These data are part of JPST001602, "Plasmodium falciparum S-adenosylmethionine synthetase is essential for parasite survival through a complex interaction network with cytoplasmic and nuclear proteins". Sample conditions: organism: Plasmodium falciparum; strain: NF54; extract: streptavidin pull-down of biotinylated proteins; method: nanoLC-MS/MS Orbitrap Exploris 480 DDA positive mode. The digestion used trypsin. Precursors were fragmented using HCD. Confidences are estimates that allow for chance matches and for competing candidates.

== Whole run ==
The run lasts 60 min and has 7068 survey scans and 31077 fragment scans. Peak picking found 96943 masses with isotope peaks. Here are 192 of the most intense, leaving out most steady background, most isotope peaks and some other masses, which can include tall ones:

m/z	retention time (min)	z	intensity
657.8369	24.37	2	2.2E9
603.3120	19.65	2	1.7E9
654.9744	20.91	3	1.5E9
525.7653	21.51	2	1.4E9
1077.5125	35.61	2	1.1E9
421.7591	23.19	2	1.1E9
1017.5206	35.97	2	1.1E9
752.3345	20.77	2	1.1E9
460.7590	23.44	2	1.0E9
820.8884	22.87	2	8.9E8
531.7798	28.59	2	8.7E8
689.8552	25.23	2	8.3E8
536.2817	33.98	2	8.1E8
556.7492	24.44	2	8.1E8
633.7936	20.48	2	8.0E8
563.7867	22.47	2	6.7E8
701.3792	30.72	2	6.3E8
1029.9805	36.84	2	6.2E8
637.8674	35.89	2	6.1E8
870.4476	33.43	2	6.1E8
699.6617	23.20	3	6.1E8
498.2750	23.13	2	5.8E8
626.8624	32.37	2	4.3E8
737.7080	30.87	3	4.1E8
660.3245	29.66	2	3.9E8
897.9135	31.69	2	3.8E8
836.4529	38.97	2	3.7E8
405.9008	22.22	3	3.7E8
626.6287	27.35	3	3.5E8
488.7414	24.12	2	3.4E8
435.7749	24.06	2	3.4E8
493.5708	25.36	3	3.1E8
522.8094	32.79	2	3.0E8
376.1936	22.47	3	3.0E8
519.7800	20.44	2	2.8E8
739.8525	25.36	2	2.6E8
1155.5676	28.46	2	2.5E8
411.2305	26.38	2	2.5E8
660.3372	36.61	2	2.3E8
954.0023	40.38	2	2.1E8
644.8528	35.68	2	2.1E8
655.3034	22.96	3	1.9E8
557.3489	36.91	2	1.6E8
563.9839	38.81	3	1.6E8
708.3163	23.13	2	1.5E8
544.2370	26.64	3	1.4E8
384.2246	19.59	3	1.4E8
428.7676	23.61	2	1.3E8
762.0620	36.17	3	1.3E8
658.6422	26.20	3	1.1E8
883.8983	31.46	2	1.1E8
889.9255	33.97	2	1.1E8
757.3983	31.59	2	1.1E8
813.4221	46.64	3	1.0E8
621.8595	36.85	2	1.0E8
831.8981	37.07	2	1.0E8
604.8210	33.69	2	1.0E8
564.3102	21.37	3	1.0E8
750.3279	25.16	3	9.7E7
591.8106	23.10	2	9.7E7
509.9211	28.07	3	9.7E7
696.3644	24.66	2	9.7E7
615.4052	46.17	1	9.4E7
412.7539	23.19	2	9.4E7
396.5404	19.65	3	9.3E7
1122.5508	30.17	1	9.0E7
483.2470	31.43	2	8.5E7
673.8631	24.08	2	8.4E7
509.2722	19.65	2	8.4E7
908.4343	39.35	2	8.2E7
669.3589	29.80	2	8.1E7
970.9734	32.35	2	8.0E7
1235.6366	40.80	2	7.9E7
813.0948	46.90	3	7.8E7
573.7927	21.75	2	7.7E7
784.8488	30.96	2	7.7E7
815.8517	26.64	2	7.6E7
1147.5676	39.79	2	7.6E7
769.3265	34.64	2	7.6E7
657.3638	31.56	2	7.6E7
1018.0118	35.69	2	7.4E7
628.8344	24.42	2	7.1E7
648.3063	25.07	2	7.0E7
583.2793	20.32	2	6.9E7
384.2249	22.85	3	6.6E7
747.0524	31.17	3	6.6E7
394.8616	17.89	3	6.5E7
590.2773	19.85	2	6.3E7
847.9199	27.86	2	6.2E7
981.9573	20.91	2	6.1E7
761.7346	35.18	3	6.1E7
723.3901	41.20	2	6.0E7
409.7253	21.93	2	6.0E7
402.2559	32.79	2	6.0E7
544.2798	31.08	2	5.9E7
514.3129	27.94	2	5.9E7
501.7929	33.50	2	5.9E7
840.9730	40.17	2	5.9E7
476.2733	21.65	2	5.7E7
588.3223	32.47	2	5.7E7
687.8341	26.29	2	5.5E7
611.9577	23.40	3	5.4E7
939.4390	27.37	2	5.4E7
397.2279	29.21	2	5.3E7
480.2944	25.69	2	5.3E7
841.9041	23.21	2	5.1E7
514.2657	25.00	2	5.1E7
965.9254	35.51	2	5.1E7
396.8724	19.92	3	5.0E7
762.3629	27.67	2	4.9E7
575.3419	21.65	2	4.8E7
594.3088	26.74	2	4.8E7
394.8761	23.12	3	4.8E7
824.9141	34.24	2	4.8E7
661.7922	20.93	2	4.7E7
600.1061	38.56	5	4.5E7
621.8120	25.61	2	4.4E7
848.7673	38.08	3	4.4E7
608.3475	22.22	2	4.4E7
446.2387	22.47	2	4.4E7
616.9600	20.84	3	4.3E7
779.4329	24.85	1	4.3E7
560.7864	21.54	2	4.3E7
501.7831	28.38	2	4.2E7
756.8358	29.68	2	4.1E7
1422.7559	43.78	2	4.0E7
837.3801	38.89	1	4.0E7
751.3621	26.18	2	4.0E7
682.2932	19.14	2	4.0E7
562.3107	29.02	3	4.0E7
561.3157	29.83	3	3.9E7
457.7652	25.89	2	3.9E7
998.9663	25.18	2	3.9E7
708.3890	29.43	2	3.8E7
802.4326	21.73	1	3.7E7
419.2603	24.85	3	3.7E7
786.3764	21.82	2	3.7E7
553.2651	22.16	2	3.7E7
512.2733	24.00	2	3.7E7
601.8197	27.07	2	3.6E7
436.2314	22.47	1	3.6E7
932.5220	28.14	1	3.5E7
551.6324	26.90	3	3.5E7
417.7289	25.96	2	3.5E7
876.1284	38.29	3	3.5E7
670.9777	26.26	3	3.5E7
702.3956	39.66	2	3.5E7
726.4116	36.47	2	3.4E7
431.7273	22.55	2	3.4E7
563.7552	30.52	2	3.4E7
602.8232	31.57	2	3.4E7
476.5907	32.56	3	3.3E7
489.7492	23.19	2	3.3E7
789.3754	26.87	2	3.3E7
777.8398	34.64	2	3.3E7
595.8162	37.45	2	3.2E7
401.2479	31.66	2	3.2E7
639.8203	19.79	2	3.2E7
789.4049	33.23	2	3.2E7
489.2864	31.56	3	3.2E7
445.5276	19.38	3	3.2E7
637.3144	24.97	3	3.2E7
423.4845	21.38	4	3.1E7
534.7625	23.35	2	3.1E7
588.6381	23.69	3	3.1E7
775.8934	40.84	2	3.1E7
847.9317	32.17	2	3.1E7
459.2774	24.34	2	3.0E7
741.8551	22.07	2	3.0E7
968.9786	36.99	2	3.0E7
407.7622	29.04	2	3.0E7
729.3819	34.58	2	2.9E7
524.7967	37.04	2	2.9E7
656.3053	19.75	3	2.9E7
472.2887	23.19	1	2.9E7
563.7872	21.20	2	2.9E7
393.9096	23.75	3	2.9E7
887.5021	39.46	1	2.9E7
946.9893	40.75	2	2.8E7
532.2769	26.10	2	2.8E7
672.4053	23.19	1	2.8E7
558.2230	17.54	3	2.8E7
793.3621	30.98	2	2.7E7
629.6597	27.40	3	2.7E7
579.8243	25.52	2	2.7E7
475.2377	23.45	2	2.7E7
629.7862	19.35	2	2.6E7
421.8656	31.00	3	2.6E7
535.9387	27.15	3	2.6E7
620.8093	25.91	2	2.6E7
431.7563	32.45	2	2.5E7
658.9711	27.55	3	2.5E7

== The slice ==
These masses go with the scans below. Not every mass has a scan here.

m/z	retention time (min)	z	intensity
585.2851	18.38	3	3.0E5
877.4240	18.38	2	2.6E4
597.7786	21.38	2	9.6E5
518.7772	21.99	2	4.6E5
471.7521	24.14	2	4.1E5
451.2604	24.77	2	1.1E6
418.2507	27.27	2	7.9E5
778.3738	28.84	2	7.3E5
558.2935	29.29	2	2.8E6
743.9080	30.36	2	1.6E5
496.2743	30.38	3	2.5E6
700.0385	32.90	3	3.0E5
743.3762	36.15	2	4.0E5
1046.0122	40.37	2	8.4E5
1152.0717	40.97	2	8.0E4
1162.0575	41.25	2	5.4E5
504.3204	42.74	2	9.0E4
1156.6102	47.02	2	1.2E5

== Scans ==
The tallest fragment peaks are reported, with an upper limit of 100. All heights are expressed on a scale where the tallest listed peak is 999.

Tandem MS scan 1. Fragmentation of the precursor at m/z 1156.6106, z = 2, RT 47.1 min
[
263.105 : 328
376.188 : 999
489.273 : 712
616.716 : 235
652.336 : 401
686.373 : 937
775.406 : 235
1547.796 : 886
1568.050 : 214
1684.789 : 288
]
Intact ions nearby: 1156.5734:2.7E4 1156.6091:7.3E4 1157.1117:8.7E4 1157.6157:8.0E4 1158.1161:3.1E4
Match: DFLLYIPTFTNSTIPEIAEK (confidence 90%)
Peak identities: 376.188 = b3+, 686.373 = y6+, 1547.796 = y14+, 489.273 = b4+, 652.336 = b5+, 263.105 = b2+

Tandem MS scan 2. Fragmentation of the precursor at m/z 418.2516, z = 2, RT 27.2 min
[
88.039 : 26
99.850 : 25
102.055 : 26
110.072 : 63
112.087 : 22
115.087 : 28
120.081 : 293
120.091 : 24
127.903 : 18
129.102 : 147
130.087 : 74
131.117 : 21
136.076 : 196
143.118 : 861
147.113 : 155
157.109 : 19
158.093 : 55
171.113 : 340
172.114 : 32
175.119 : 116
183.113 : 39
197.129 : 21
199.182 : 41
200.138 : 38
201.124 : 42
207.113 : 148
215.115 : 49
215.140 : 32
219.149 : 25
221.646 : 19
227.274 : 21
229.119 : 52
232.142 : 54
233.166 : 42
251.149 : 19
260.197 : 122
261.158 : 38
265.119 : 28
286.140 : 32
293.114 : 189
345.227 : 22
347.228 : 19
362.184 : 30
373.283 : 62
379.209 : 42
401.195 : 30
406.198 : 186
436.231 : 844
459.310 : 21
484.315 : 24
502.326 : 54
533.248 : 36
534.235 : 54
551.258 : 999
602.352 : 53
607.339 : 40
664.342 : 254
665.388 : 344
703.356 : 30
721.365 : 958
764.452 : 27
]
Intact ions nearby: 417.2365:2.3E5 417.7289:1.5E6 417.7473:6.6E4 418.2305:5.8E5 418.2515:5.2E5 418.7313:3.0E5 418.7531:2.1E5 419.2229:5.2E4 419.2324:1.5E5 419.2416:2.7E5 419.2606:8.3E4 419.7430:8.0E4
Match: AVYELLK (confidence 99%)
Peak identities: 143.118 = a2+, 665.388 = y5+, 171.113 = b2+, 136.076 = Imm-Y, 406.198 = int(YEL), 147.113 = y1+, 129.102 = y1-H2O+, 260.197 = y2+, 130.087 = y1-NH3+, 373.283 = y3+, 502.326 = y4+, 764.452 = y6+, 102.055 = Imm-E, 484.315 = y4-H2O+

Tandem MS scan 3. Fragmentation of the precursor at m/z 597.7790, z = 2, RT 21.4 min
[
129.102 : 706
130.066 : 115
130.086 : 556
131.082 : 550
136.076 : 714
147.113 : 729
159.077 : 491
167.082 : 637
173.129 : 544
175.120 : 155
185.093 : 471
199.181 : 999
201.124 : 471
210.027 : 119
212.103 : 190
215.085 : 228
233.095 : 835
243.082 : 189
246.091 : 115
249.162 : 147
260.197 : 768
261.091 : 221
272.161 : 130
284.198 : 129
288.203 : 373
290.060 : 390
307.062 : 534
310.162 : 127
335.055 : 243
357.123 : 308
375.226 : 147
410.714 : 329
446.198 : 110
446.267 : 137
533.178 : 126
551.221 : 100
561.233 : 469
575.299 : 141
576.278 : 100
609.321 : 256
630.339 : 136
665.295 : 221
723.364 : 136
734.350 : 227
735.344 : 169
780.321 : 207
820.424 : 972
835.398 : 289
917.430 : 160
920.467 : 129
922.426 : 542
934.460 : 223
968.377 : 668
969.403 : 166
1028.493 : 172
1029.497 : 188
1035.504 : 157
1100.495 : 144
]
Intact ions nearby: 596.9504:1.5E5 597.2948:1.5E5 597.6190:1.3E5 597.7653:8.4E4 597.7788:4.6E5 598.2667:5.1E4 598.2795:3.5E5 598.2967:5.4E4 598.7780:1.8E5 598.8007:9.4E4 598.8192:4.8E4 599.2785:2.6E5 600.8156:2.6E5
Match: EMNPNYADIK (confidence 99%)
Peak identities: 820.424 = y7+, 233.095 = a2+, 260.197 = y2+, 147.113 = y1+, 136.076 = Imm-Y, 129.102 = y1-H2O+, 130.086 = y1-NH3+, 561.233 = int(PNYAD), 410.714 = y7++, 357.123 = b3-H2O+, 609.321 = y5+, 934.460 = y8+, 261.091 = b2+, 243.082 = b2-H2O+, 917.430 = y8-NH3+, 375.226 = y3+, 446.267 = y4+, 723.364 = y6+

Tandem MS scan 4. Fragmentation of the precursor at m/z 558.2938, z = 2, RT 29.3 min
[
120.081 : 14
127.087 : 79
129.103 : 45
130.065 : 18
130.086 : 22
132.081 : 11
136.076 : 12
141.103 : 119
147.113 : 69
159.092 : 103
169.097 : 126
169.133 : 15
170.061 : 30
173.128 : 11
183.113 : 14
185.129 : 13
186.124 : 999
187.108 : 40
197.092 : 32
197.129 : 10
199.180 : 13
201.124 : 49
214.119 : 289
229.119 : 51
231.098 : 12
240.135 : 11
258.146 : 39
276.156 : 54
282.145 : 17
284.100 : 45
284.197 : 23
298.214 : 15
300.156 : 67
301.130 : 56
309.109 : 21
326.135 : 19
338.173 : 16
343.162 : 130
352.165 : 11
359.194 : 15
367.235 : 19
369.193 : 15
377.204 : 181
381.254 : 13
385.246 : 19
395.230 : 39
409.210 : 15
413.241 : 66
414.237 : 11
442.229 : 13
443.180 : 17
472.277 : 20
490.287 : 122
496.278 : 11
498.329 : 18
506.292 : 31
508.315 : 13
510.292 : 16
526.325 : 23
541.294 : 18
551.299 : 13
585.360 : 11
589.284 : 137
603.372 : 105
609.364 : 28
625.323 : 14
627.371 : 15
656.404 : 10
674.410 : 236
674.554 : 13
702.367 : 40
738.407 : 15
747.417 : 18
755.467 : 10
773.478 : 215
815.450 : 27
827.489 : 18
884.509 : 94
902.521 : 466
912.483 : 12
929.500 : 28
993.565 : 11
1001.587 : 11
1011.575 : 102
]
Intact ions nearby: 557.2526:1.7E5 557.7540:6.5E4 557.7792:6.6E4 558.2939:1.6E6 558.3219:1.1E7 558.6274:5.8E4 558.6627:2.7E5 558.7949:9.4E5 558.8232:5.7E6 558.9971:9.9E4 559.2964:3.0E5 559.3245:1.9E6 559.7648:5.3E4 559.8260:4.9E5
Match: WNILPSEEK (confidence 90%)
Peak identities: 589.284 = y5+, 159.092 = Imm-W, 147.113 = y1+, 301.130 = b2+, 276.156 = y2+, 129.103 = y1-H2O+, 284.100 = b2-NH3+, 702.367 = y6+, 258.146 = y2-H2O+, 929.500 = y8+, 815.450 = y7+, 130.086 = y1-NH3+
Apparently also in the isolation window: NVEVALLTEK, 2+, precursor 558.32. Ions: 214.119 = b2+, 343.162 = b3+, 377.204 = y3+, 442.229 = b4+, 490.287 = y4+, 603.372 = y5+, 674.410 = y6+, 773.478 = y7+, 902.521 = y8+, 1001.587 = y9+

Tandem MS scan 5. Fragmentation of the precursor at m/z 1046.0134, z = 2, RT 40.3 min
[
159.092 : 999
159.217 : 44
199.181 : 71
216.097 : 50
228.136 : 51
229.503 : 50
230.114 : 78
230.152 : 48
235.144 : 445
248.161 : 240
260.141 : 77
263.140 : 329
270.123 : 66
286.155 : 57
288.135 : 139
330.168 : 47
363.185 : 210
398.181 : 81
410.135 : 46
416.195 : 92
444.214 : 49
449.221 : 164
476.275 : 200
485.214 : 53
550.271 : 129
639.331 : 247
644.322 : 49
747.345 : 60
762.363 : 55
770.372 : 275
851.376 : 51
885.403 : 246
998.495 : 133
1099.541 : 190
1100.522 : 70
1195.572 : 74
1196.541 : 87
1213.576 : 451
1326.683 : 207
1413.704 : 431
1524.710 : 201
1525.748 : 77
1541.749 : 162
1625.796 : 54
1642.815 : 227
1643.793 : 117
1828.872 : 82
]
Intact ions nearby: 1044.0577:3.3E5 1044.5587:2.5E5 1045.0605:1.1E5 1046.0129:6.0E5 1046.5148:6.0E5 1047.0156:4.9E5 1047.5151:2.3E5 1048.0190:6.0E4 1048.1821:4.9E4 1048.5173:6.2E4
Match: YVWTQSINTLDMYIDTK (confidence 99%)
Peak identities: 159.092 = Imm-W, 1213.576 = y10+, 235.144 = a2+, 1413.704 = y12+, 263.140 = b2+, 770.372 = y6+, 639.331 = y5+, 885.403 = y7+, 248.161 = y2+, 1642.815 = y14+, 363.185 = y3+, 1326.683 = y11+, 1524.710 = y13-NH3+, 476.275 = y4+, 1099.541 = y9+, 449.221 = b3+, 1541.749 = y13+, 288.135 = int(WT), 998.495 = y8+, 550.271 = b4+, 416.195 = int(WTQ), 1196.541 = y10-NH3+, 1828.872 = y15+, 398.181 = int(WTQ-H2O), 230.114 = int(TQ), 260.141 = int(WT-CO), 1195.572 = y10-H2O+, 270.123 = int(WT-H2O), 747.345 = b6-H2O+, 286.155 = int(VW), 762.363 = y13-H2O++, 1625.796 = y14-NH3+, 228.136 = int(IN), 216.097 = int(QS), 230.152 = y2-H2O+, 330.168 = int(TLD)

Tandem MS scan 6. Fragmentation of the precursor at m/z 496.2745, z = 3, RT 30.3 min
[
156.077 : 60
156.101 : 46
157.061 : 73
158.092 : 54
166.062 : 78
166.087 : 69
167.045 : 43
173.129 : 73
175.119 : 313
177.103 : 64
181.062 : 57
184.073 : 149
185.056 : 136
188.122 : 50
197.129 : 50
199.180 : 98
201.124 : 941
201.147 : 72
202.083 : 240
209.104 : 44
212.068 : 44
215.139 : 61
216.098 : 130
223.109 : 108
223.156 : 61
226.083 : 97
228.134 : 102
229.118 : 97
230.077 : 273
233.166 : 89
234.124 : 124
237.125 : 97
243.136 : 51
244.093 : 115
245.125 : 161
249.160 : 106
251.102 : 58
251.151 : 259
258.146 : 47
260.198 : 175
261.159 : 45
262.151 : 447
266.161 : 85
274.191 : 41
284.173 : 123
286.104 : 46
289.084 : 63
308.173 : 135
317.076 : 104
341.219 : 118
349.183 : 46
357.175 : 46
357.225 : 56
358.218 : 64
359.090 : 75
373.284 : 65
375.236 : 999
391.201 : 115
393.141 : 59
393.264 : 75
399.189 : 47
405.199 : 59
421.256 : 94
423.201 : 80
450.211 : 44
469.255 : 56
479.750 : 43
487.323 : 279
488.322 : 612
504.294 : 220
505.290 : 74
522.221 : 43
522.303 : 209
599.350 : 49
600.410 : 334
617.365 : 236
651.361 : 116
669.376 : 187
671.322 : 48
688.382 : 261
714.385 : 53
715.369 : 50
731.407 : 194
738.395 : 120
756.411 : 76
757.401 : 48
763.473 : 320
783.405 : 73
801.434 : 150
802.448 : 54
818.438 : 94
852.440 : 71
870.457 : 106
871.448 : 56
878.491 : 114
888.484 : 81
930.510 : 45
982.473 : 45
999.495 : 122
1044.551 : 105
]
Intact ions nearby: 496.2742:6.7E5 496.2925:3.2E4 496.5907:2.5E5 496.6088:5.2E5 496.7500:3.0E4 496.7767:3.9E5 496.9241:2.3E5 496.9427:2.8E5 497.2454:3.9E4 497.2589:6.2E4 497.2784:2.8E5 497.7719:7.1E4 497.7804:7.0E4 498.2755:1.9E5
Match: LHGLTFSNELISR (confidence 99%)
Peak identities: 375.236 = y3+, 201.124 = int(IS), 488.322 = y4+, 262.151 = y2+, 175.119 = y1+, 251.151 = b2+, 202.083 = int(SN), 617.365 = y5+, 504.294 = b5-H2O+, 522.303 = b5+, 731.407 = y6+, 669.376 = b6+, 245.125 = y2-NH3+, 184.073 = int(SN-H2O), 308.173 = b3+, 216.098 = int(NE-CO), 999.495 = b9+, 738.395 = b7-H2O+, 651.361 = b6-H2O+, 244.093 = int(NE), 870.457 = b8+, 226.083 = int(NE-H2O), 421.256 = b4+, 818.438 = y7+, 756.411 = b7+, 393.264 = a4+, 173.129 = int(IS-CO), 852.440 = b8-H2O+, 223.156 = a2+, 215.139 = int(LT), 357.225 = y3-H2O+, 158.092 = y1-NH3+, 714.385 = y6-NH3+, 243.136 = int(EL), 197.129 = int(LT-H2O), 188.122 = y3++, 599.350 = y5-H2O+, 982.473 = b9-NH3+
Apparently also in the isolation window: NDYINLLK, 2+, precursor 496.78. Ions: 230.077 = b2+, 260.198 = y2+, 373.284 = y3+, 393.141 = b3+, 487.323 = y4+, 600.410 = y5+, 763.473 = y6+

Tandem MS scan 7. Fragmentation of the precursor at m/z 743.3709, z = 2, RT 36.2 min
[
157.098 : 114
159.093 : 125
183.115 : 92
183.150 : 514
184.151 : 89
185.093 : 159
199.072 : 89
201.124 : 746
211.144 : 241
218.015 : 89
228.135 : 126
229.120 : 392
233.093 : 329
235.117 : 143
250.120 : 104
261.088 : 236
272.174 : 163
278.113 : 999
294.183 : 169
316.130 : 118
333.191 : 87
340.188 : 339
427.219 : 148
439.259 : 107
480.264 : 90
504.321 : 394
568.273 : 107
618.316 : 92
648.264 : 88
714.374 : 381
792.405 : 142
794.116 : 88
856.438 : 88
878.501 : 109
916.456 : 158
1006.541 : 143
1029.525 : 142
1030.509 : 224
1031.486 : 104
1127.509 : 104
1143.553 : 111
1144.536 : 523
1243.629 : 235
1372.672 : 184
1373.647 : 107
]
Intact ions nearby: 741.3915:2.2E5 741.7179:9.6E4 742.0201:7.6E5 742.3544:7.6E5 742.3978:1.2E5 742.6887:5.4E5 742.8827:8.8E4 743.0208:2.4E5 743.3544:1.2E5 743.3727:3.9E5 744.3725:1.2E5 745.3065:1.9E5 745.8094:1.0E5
Match: DLLNNAMPHFWK (confidence 99%)
Peak identities: 201.124 = a2+, 1144.536 = y9+, 229.120 = b2+, 714.374 = y5+, 1030.509 = y8+, 916.456 = y7+, 159.093 = Imm-W, 568.273 = b10-H2O++, 1127.509 = y9-NH3+, 480.264 = y3+, 333.191 = y2+

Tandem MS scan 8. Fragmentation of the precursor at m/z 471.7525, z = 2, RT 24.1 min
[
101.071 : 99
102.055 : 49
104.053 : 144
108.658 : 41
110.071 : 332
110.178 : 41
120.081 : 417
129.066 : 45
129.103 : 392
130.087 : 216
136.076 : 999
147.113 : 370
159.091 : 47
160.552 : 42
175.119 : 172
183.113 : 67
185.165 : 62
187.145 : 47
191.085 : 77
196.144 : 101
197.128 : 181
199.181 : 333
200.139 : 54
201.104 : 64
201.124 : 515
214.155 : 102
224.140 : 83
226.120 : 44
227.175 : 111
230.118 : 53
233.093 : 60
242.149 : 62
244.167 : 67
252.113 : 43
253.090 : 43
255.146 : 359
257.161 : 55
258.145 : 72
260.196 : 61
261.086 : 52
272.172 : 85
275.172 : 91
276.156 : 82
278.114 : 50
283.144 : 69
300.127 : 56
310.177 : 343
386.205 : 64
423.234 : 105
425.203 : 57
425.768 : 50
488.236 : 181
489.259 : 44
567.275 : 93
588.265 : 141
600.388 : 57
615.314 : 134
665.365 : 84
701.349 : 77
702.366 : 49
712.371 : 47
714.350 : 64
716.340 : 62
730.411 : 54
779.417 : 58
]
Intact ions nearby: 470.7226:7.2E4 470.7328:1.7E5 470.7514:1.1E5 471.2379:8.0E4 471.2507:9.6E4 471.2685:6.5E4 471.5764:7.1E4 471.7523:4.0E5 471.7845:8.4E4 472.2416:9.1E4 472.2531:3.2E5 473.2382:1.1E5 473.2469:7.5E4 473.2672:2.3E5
Match: QLLYDYK (confidence 99%)
Peak identities: 136.076 = Imm-Y, 129.103 = y1-H2O+, 147.113 = y1+, 310.177 = y2+, 130.087 = y1-NH3+, 588.265 = y4+, 615.314 = b5-H2O+, 214.155 = a2+, 101.071 = a1+, 224.140 = b2-H2O+, 701.349 = y5+, 242.149 = b2+, 425.203 = y3+

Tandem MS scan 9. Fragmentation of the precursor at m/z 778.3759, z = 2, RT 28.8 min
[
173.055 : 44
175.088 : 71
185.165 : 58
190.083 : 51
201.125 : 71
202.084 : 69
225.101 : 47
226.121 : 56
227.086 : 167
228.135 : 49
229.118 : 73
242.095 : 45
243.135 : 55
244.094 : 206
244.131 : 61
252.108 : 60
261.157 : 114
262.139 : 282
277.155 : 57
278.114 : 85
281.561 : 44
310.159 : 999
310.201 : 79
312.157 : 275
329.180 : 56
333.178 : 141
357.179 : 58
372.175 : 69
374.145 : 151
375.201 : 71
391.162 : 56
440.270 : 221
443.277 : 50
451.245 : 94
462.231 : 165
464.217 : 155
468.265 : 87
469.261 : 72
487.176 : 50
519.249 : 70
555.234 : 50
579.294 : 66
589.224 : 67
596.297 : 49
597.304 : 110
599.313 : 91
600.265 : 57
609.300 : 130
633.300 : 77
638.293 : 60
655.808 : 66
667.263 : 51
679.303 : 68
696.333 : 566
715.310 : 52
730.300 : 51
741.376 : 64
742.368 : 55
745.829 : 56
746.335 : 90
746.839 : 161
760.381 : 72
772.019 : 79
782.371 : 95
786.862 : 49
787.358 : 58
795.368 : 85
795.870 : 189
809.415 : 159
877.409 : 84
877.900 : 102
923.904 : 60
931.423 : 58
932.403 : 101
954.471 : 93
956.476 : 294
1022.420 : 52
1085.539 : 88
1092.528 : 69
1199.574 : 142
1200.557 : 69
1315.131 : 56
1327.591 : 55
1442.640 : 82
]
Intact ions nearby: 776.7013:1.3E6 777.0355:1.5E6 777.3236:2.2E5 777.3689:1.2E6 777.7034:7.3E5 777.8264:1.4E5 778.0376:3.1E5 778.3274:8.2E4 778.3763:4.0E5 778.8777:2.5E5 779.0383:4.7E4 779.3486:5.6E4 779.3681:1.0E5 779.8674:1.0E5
Match: IDQNEFISFSNNK (confidence 99%)
Peak identities: 696.333 = y6+, 956.476 = y8+, 462.231 = y4+, 809.415 = y7+, 1199.574 = y10+, 609.300 = y5+, 261.157 = y2+, 1085.539 = y9+, 1442.640 = y12+, 229.118 = b2+, 375.201 = y3+, 201.125 = a2+, 679.303 = y6-NH3+, 655.808 = y11-NH3++, 244.131 = y2-NH3+, 357.179 = b3+, 600.265 = b5+, 391.162 = int(NEF), 329.180 = a3+, 730.300 = b6-NH3+, 487.176 = int(DQNE)

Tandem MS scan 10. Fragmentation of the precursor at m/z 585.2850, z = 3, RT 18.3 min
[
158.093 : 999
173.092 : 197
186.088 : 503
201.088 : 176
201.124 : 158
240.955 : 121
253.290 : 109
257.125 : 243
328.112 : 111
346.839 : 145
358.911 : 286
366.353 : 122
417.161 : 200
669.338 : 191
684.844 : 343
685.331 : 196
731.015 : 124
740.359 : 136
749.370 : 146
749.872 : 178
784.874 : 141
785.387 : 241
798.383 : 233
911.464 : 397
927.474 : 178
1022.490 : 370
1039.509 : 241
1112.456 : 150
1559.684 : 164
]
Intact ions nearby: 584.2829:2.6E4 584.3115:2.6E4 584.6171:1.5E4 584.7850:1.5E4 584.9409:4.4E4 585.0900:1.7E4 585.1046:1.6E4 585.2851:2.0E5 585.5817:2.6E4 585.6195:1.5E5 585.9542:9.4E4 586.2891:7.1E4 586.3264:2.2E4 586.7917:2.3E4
Match: NAAETDIQLEHEQQK (confidence 99%)
Peak identities: 158.093 = a2+, 186.088 = b2+, 911.464 = y7+, 1022.490 = y8-NH3+, 684.844 = y11++, 257.125 = b3+, 1039.509 = y8+, 798.383 = y6+, 417.161 = int(AETD), 173.092 = int(AE-CO), 669.338 = y5+, 749.872 = y12++ M+1, 201.088 = int(AE), 749.370 = y12++, 784.874 = y13++, 740.359 = y12-H2O++

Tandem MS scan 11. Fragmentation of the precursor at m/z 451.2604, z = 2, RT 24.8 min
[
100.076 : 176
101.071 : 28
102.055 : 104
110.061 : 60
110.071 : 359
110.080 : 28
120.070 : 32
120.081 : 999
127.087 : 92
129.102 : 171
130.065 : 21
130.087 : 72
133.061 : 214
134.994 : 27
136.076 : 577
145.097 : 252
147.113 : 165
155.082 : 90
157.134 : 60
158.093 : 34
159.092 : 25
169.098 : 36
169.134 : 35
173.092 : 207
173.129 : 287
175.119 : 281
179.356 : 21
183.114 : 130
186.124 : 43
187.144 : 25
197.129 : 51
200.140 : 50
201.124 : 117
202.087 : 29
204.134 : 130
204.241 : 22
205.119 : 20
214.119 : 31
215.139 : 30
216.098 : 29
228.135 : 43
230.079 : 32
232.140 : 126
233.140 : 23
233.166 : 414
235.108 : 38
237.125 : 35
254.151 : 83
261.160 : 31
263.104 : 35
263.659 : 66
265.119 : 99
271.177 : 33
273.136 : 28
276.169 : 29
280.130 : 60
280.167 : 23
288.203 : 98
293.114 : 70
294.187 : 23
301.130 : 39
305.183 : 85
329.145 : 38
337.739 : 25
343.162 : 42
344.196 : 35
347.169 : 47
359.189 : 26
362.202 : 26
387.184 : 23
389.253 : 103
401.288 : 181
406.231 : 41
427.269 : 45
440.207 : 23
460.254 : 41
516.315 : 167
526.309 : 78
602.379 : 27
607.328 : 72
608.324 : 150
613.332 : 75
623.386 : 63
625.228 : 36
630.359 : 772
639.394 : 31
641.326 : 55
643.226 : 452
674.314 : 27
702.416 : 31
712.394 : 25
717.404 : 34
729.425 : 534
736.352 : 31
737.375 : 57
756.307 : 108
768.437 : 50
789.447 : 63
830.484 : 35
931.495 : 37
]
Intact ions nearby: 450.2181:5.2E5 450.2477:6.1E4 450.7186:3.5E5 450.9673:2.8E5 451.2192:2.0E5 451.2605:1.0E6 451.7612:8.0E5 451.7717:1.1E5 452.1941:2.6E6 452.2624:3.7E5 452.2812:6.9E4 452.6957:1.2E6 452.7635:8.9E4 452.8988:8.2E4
Match: ATVNDILR (confidence 99%)
Peak identities: 630.359 = y5+, 729.425 = y6+, 175.119 = y1+, 145.097 = a2+, 173.092 = b2+, 401.288 = y3+, 516.315 = y4+, 288.203 = y2+, 155.082 = b2-H2O+, 254.151 = b3-H2O+, 613.332 = y5-NH3+, 343.162 = int(NDI), 329.145 = int(VND), 158.093 = y1-NH3+, 271.177 = y2-NH3+, 712.394 = y6-NH3+
Apparently also in the isolation window: LNEEDHMYEIHLTR, 4+, precursor 450.72. Ions: 228.135 = b2+, 276.169 = y2+, 389.253 = y3+, 526.309 = y4+, 639.394 = y5+, 768.437 = y6+

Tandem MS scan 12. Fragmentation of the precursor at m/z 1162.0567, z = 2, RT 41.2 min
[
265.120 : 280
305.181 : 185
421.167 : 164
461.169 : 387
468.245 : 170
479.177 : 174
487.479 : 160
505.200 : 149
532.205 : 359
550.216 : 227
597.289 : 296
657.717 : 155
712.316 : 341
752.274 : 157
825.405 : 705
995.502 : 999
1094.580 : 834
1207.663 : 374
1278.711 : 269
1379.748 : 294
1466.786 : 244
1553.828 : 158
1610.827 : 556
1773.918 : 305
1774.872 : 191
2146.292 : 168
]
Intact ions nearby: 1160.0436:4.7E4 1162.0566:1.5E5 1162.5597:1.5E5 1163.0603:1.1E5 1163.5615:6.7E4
Match: EYADAYGSSTAIVGILDEYTGK (confidence 99%)
Peak identities: 995.502 = y9+, 1094.580 = y10+, 825.405 = y7+, 1610.827 = y16+, 461.169 = b4-H2O+, 1207.663 = y11+, 532.205 = b5-H2O+, 712.316 = y6+, 1773.918 = y17+, 597.289 = y5+, 1379.748 = y13+, 265.120 = a2+, 1278.711 = y12+, 1466.786 = y14+, 550.216 = b5+, 305.181 = y3+, 479.177 = b4+, 468.245 = y4+, 1553.828 = y15+, 752.274 = b7-H2O+

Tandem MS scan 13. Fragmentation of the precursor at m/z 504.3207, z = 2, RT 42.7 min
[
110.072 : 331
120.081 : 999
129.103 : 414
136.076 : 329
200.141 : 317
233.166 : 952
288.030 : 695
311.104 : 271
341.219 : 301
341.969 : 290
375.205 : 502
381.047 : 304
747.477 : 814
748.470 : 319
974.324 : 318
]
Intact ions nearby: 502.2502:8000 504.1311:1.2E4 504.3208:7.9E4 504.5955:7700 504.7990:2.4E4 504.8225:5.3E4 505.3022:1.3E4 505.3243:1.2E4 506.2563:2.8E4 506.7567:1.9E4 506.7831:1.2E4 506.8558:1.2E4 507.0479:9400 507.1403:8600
Match: FIIFILNK (confidence 45%)
Peak identities: 120.081 = Imm-F, 233.166 = a2+, 747.477 = b6+, 129.103 = y1-H2O+, 341.219 = int(ILN)

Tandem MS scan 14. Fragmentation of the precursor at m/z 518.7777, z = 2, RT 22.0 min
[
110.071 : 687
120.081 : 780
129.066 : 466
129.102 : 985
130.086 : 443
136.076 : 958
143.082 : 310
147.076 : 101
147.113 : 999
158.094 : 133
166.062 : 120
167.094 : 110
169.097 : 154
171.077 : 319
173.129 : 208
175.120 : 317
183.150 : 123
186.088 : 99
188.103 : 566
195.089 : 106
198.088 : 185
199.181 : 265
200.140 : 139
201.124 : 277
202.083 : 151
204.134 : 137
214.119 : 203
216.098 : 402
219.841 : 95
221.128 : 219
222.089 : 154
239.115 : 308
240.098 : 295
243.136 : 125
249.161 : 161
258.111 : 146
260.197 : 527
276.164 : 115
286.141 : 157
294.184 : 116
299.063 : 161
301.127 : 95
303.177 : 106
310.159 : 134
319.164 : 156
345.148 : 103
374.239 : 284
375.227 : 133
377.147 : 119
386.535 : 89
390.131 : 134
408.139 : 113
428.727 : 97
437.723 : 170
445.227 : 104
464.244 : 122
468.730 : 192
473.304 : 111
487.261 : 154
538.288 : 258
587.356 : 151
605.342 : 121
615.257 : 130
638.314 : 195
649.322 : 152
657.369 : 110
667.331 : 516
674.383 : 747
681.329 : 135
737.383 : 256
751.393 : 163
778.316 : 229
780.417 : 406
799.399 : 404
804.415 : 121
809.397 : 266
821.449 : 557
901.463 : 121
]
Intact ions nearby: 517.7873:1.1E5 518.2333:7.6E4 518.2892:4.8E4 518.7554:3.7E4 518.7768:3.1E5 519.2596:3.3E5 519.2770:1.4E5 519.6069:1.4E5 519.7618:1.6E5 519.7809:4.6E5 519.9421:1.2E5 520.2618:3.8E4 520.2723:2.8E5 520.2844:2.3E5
Match: NTFSNVNIK (confidence 99%)
Peak identities: 147.113 = y1+, 129.102 = y1-H2O+, 120.081 = Imm-F, 674.383 = y6+, 188.103 = a2+, 821.449 = y7+, 260.197 = y2+, 130.086 = y1-NH3+, 216.098 = b2+, 374.239 = y3+, 198.088 = b2-H2O+, 587.356 = y5+, 804.415 = y7-NH3+, 294.184 = y5++, 473.304 = y4+

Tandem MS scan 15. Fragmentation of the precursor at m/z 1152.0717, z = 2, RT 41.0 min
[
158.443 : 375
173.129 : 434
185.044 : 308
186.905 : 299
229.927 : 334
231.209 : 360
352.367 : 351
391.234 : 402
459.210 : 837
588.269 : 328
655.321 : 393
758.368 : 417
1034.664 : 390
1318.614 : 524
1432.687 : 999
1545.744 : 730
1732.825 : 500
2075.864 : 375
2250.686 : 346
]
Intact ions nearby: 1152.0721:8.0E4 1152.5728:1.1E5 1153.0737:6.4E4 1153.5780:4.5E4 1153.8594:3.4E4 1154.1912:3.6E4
Match: SLEELWLNNNNIDN(deam)LEMIK (confidence 30%); else SLEELWLNNNN(deam)IDNLEMIK (confidence 25%); else SLEELWLNNN(deam)NIDNLEMIK (confidence 15%); else SLEELWLNN(deam)NNIDNLEMIK (confidence 15%)
Peak identities, assuming the first: 1432.687 = y12+, 459.210 = b4+, 1545.744 = y13+, 1318.614 = y11+, 173.129 = a2+, 758.368 = b6+, 391.234 = y3+

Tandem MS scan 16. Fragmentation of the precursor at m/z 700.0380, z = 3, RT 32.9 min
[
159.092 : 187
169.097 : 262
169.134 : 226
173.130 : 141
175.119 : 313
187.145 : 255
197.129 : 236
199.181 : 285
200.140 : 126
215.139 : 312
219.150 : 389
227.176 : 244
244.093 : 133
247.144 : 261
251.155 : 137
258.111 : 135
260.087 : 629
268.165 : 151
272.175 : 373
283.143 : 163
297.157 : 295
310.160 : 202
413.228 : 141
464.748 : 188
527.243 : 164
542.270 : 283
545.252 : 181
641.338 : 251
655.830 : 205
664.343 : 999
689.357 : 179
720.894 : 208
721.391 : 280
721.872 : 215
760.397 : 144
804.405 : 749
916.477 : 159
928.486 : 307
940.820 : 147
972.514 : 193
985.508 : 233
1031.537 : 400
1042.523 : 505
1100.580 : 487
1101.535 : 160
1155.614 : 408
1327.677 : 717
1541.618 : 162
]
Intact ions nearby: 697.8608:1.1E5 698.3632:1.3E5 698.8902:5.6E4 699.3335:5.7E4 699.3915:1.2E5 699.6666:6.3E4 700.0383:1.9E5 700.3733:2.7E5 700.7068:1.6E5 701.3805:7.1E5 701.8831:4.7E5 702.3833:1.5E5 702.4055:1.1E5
Match: no peptide assigned

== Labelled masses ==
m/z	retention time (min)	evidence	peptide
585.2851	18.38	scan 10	NAAETDIQLEHEQQK
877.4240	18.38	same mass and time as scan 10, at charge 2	NAAETDIQLEHEQQK
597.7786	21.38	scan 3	EMNPNYADIK
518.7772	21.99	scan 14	NTFSNVNIK
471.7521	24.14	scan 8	QLLYDYK
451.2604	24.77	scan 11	ATVNDILR
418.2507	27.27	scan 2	AVYELLK
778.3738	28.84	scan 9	IDQNEFISFSNNK
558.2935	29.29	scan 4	WNILPSEEK
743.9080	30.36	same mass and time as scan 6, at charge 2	LHGLTFSNELISR
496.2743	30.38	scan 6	LHGLTFSNELISR
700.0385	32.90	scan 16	unlabelled
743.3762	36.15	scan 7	DLLNNAMPHFWK
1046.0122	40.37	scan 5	YVWTQSINTLDMYIDTK
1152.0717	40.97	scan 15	SLEELWLNNNNIDN(deam)LEMIK (site uncertain)
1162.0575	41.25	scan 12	EYADAYGSSTAIVGILDEYTGK
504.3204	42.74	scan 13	FIIFILNK (only a guess)
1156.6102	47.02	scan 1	DFLLYIPTFTNSTIPEIAEK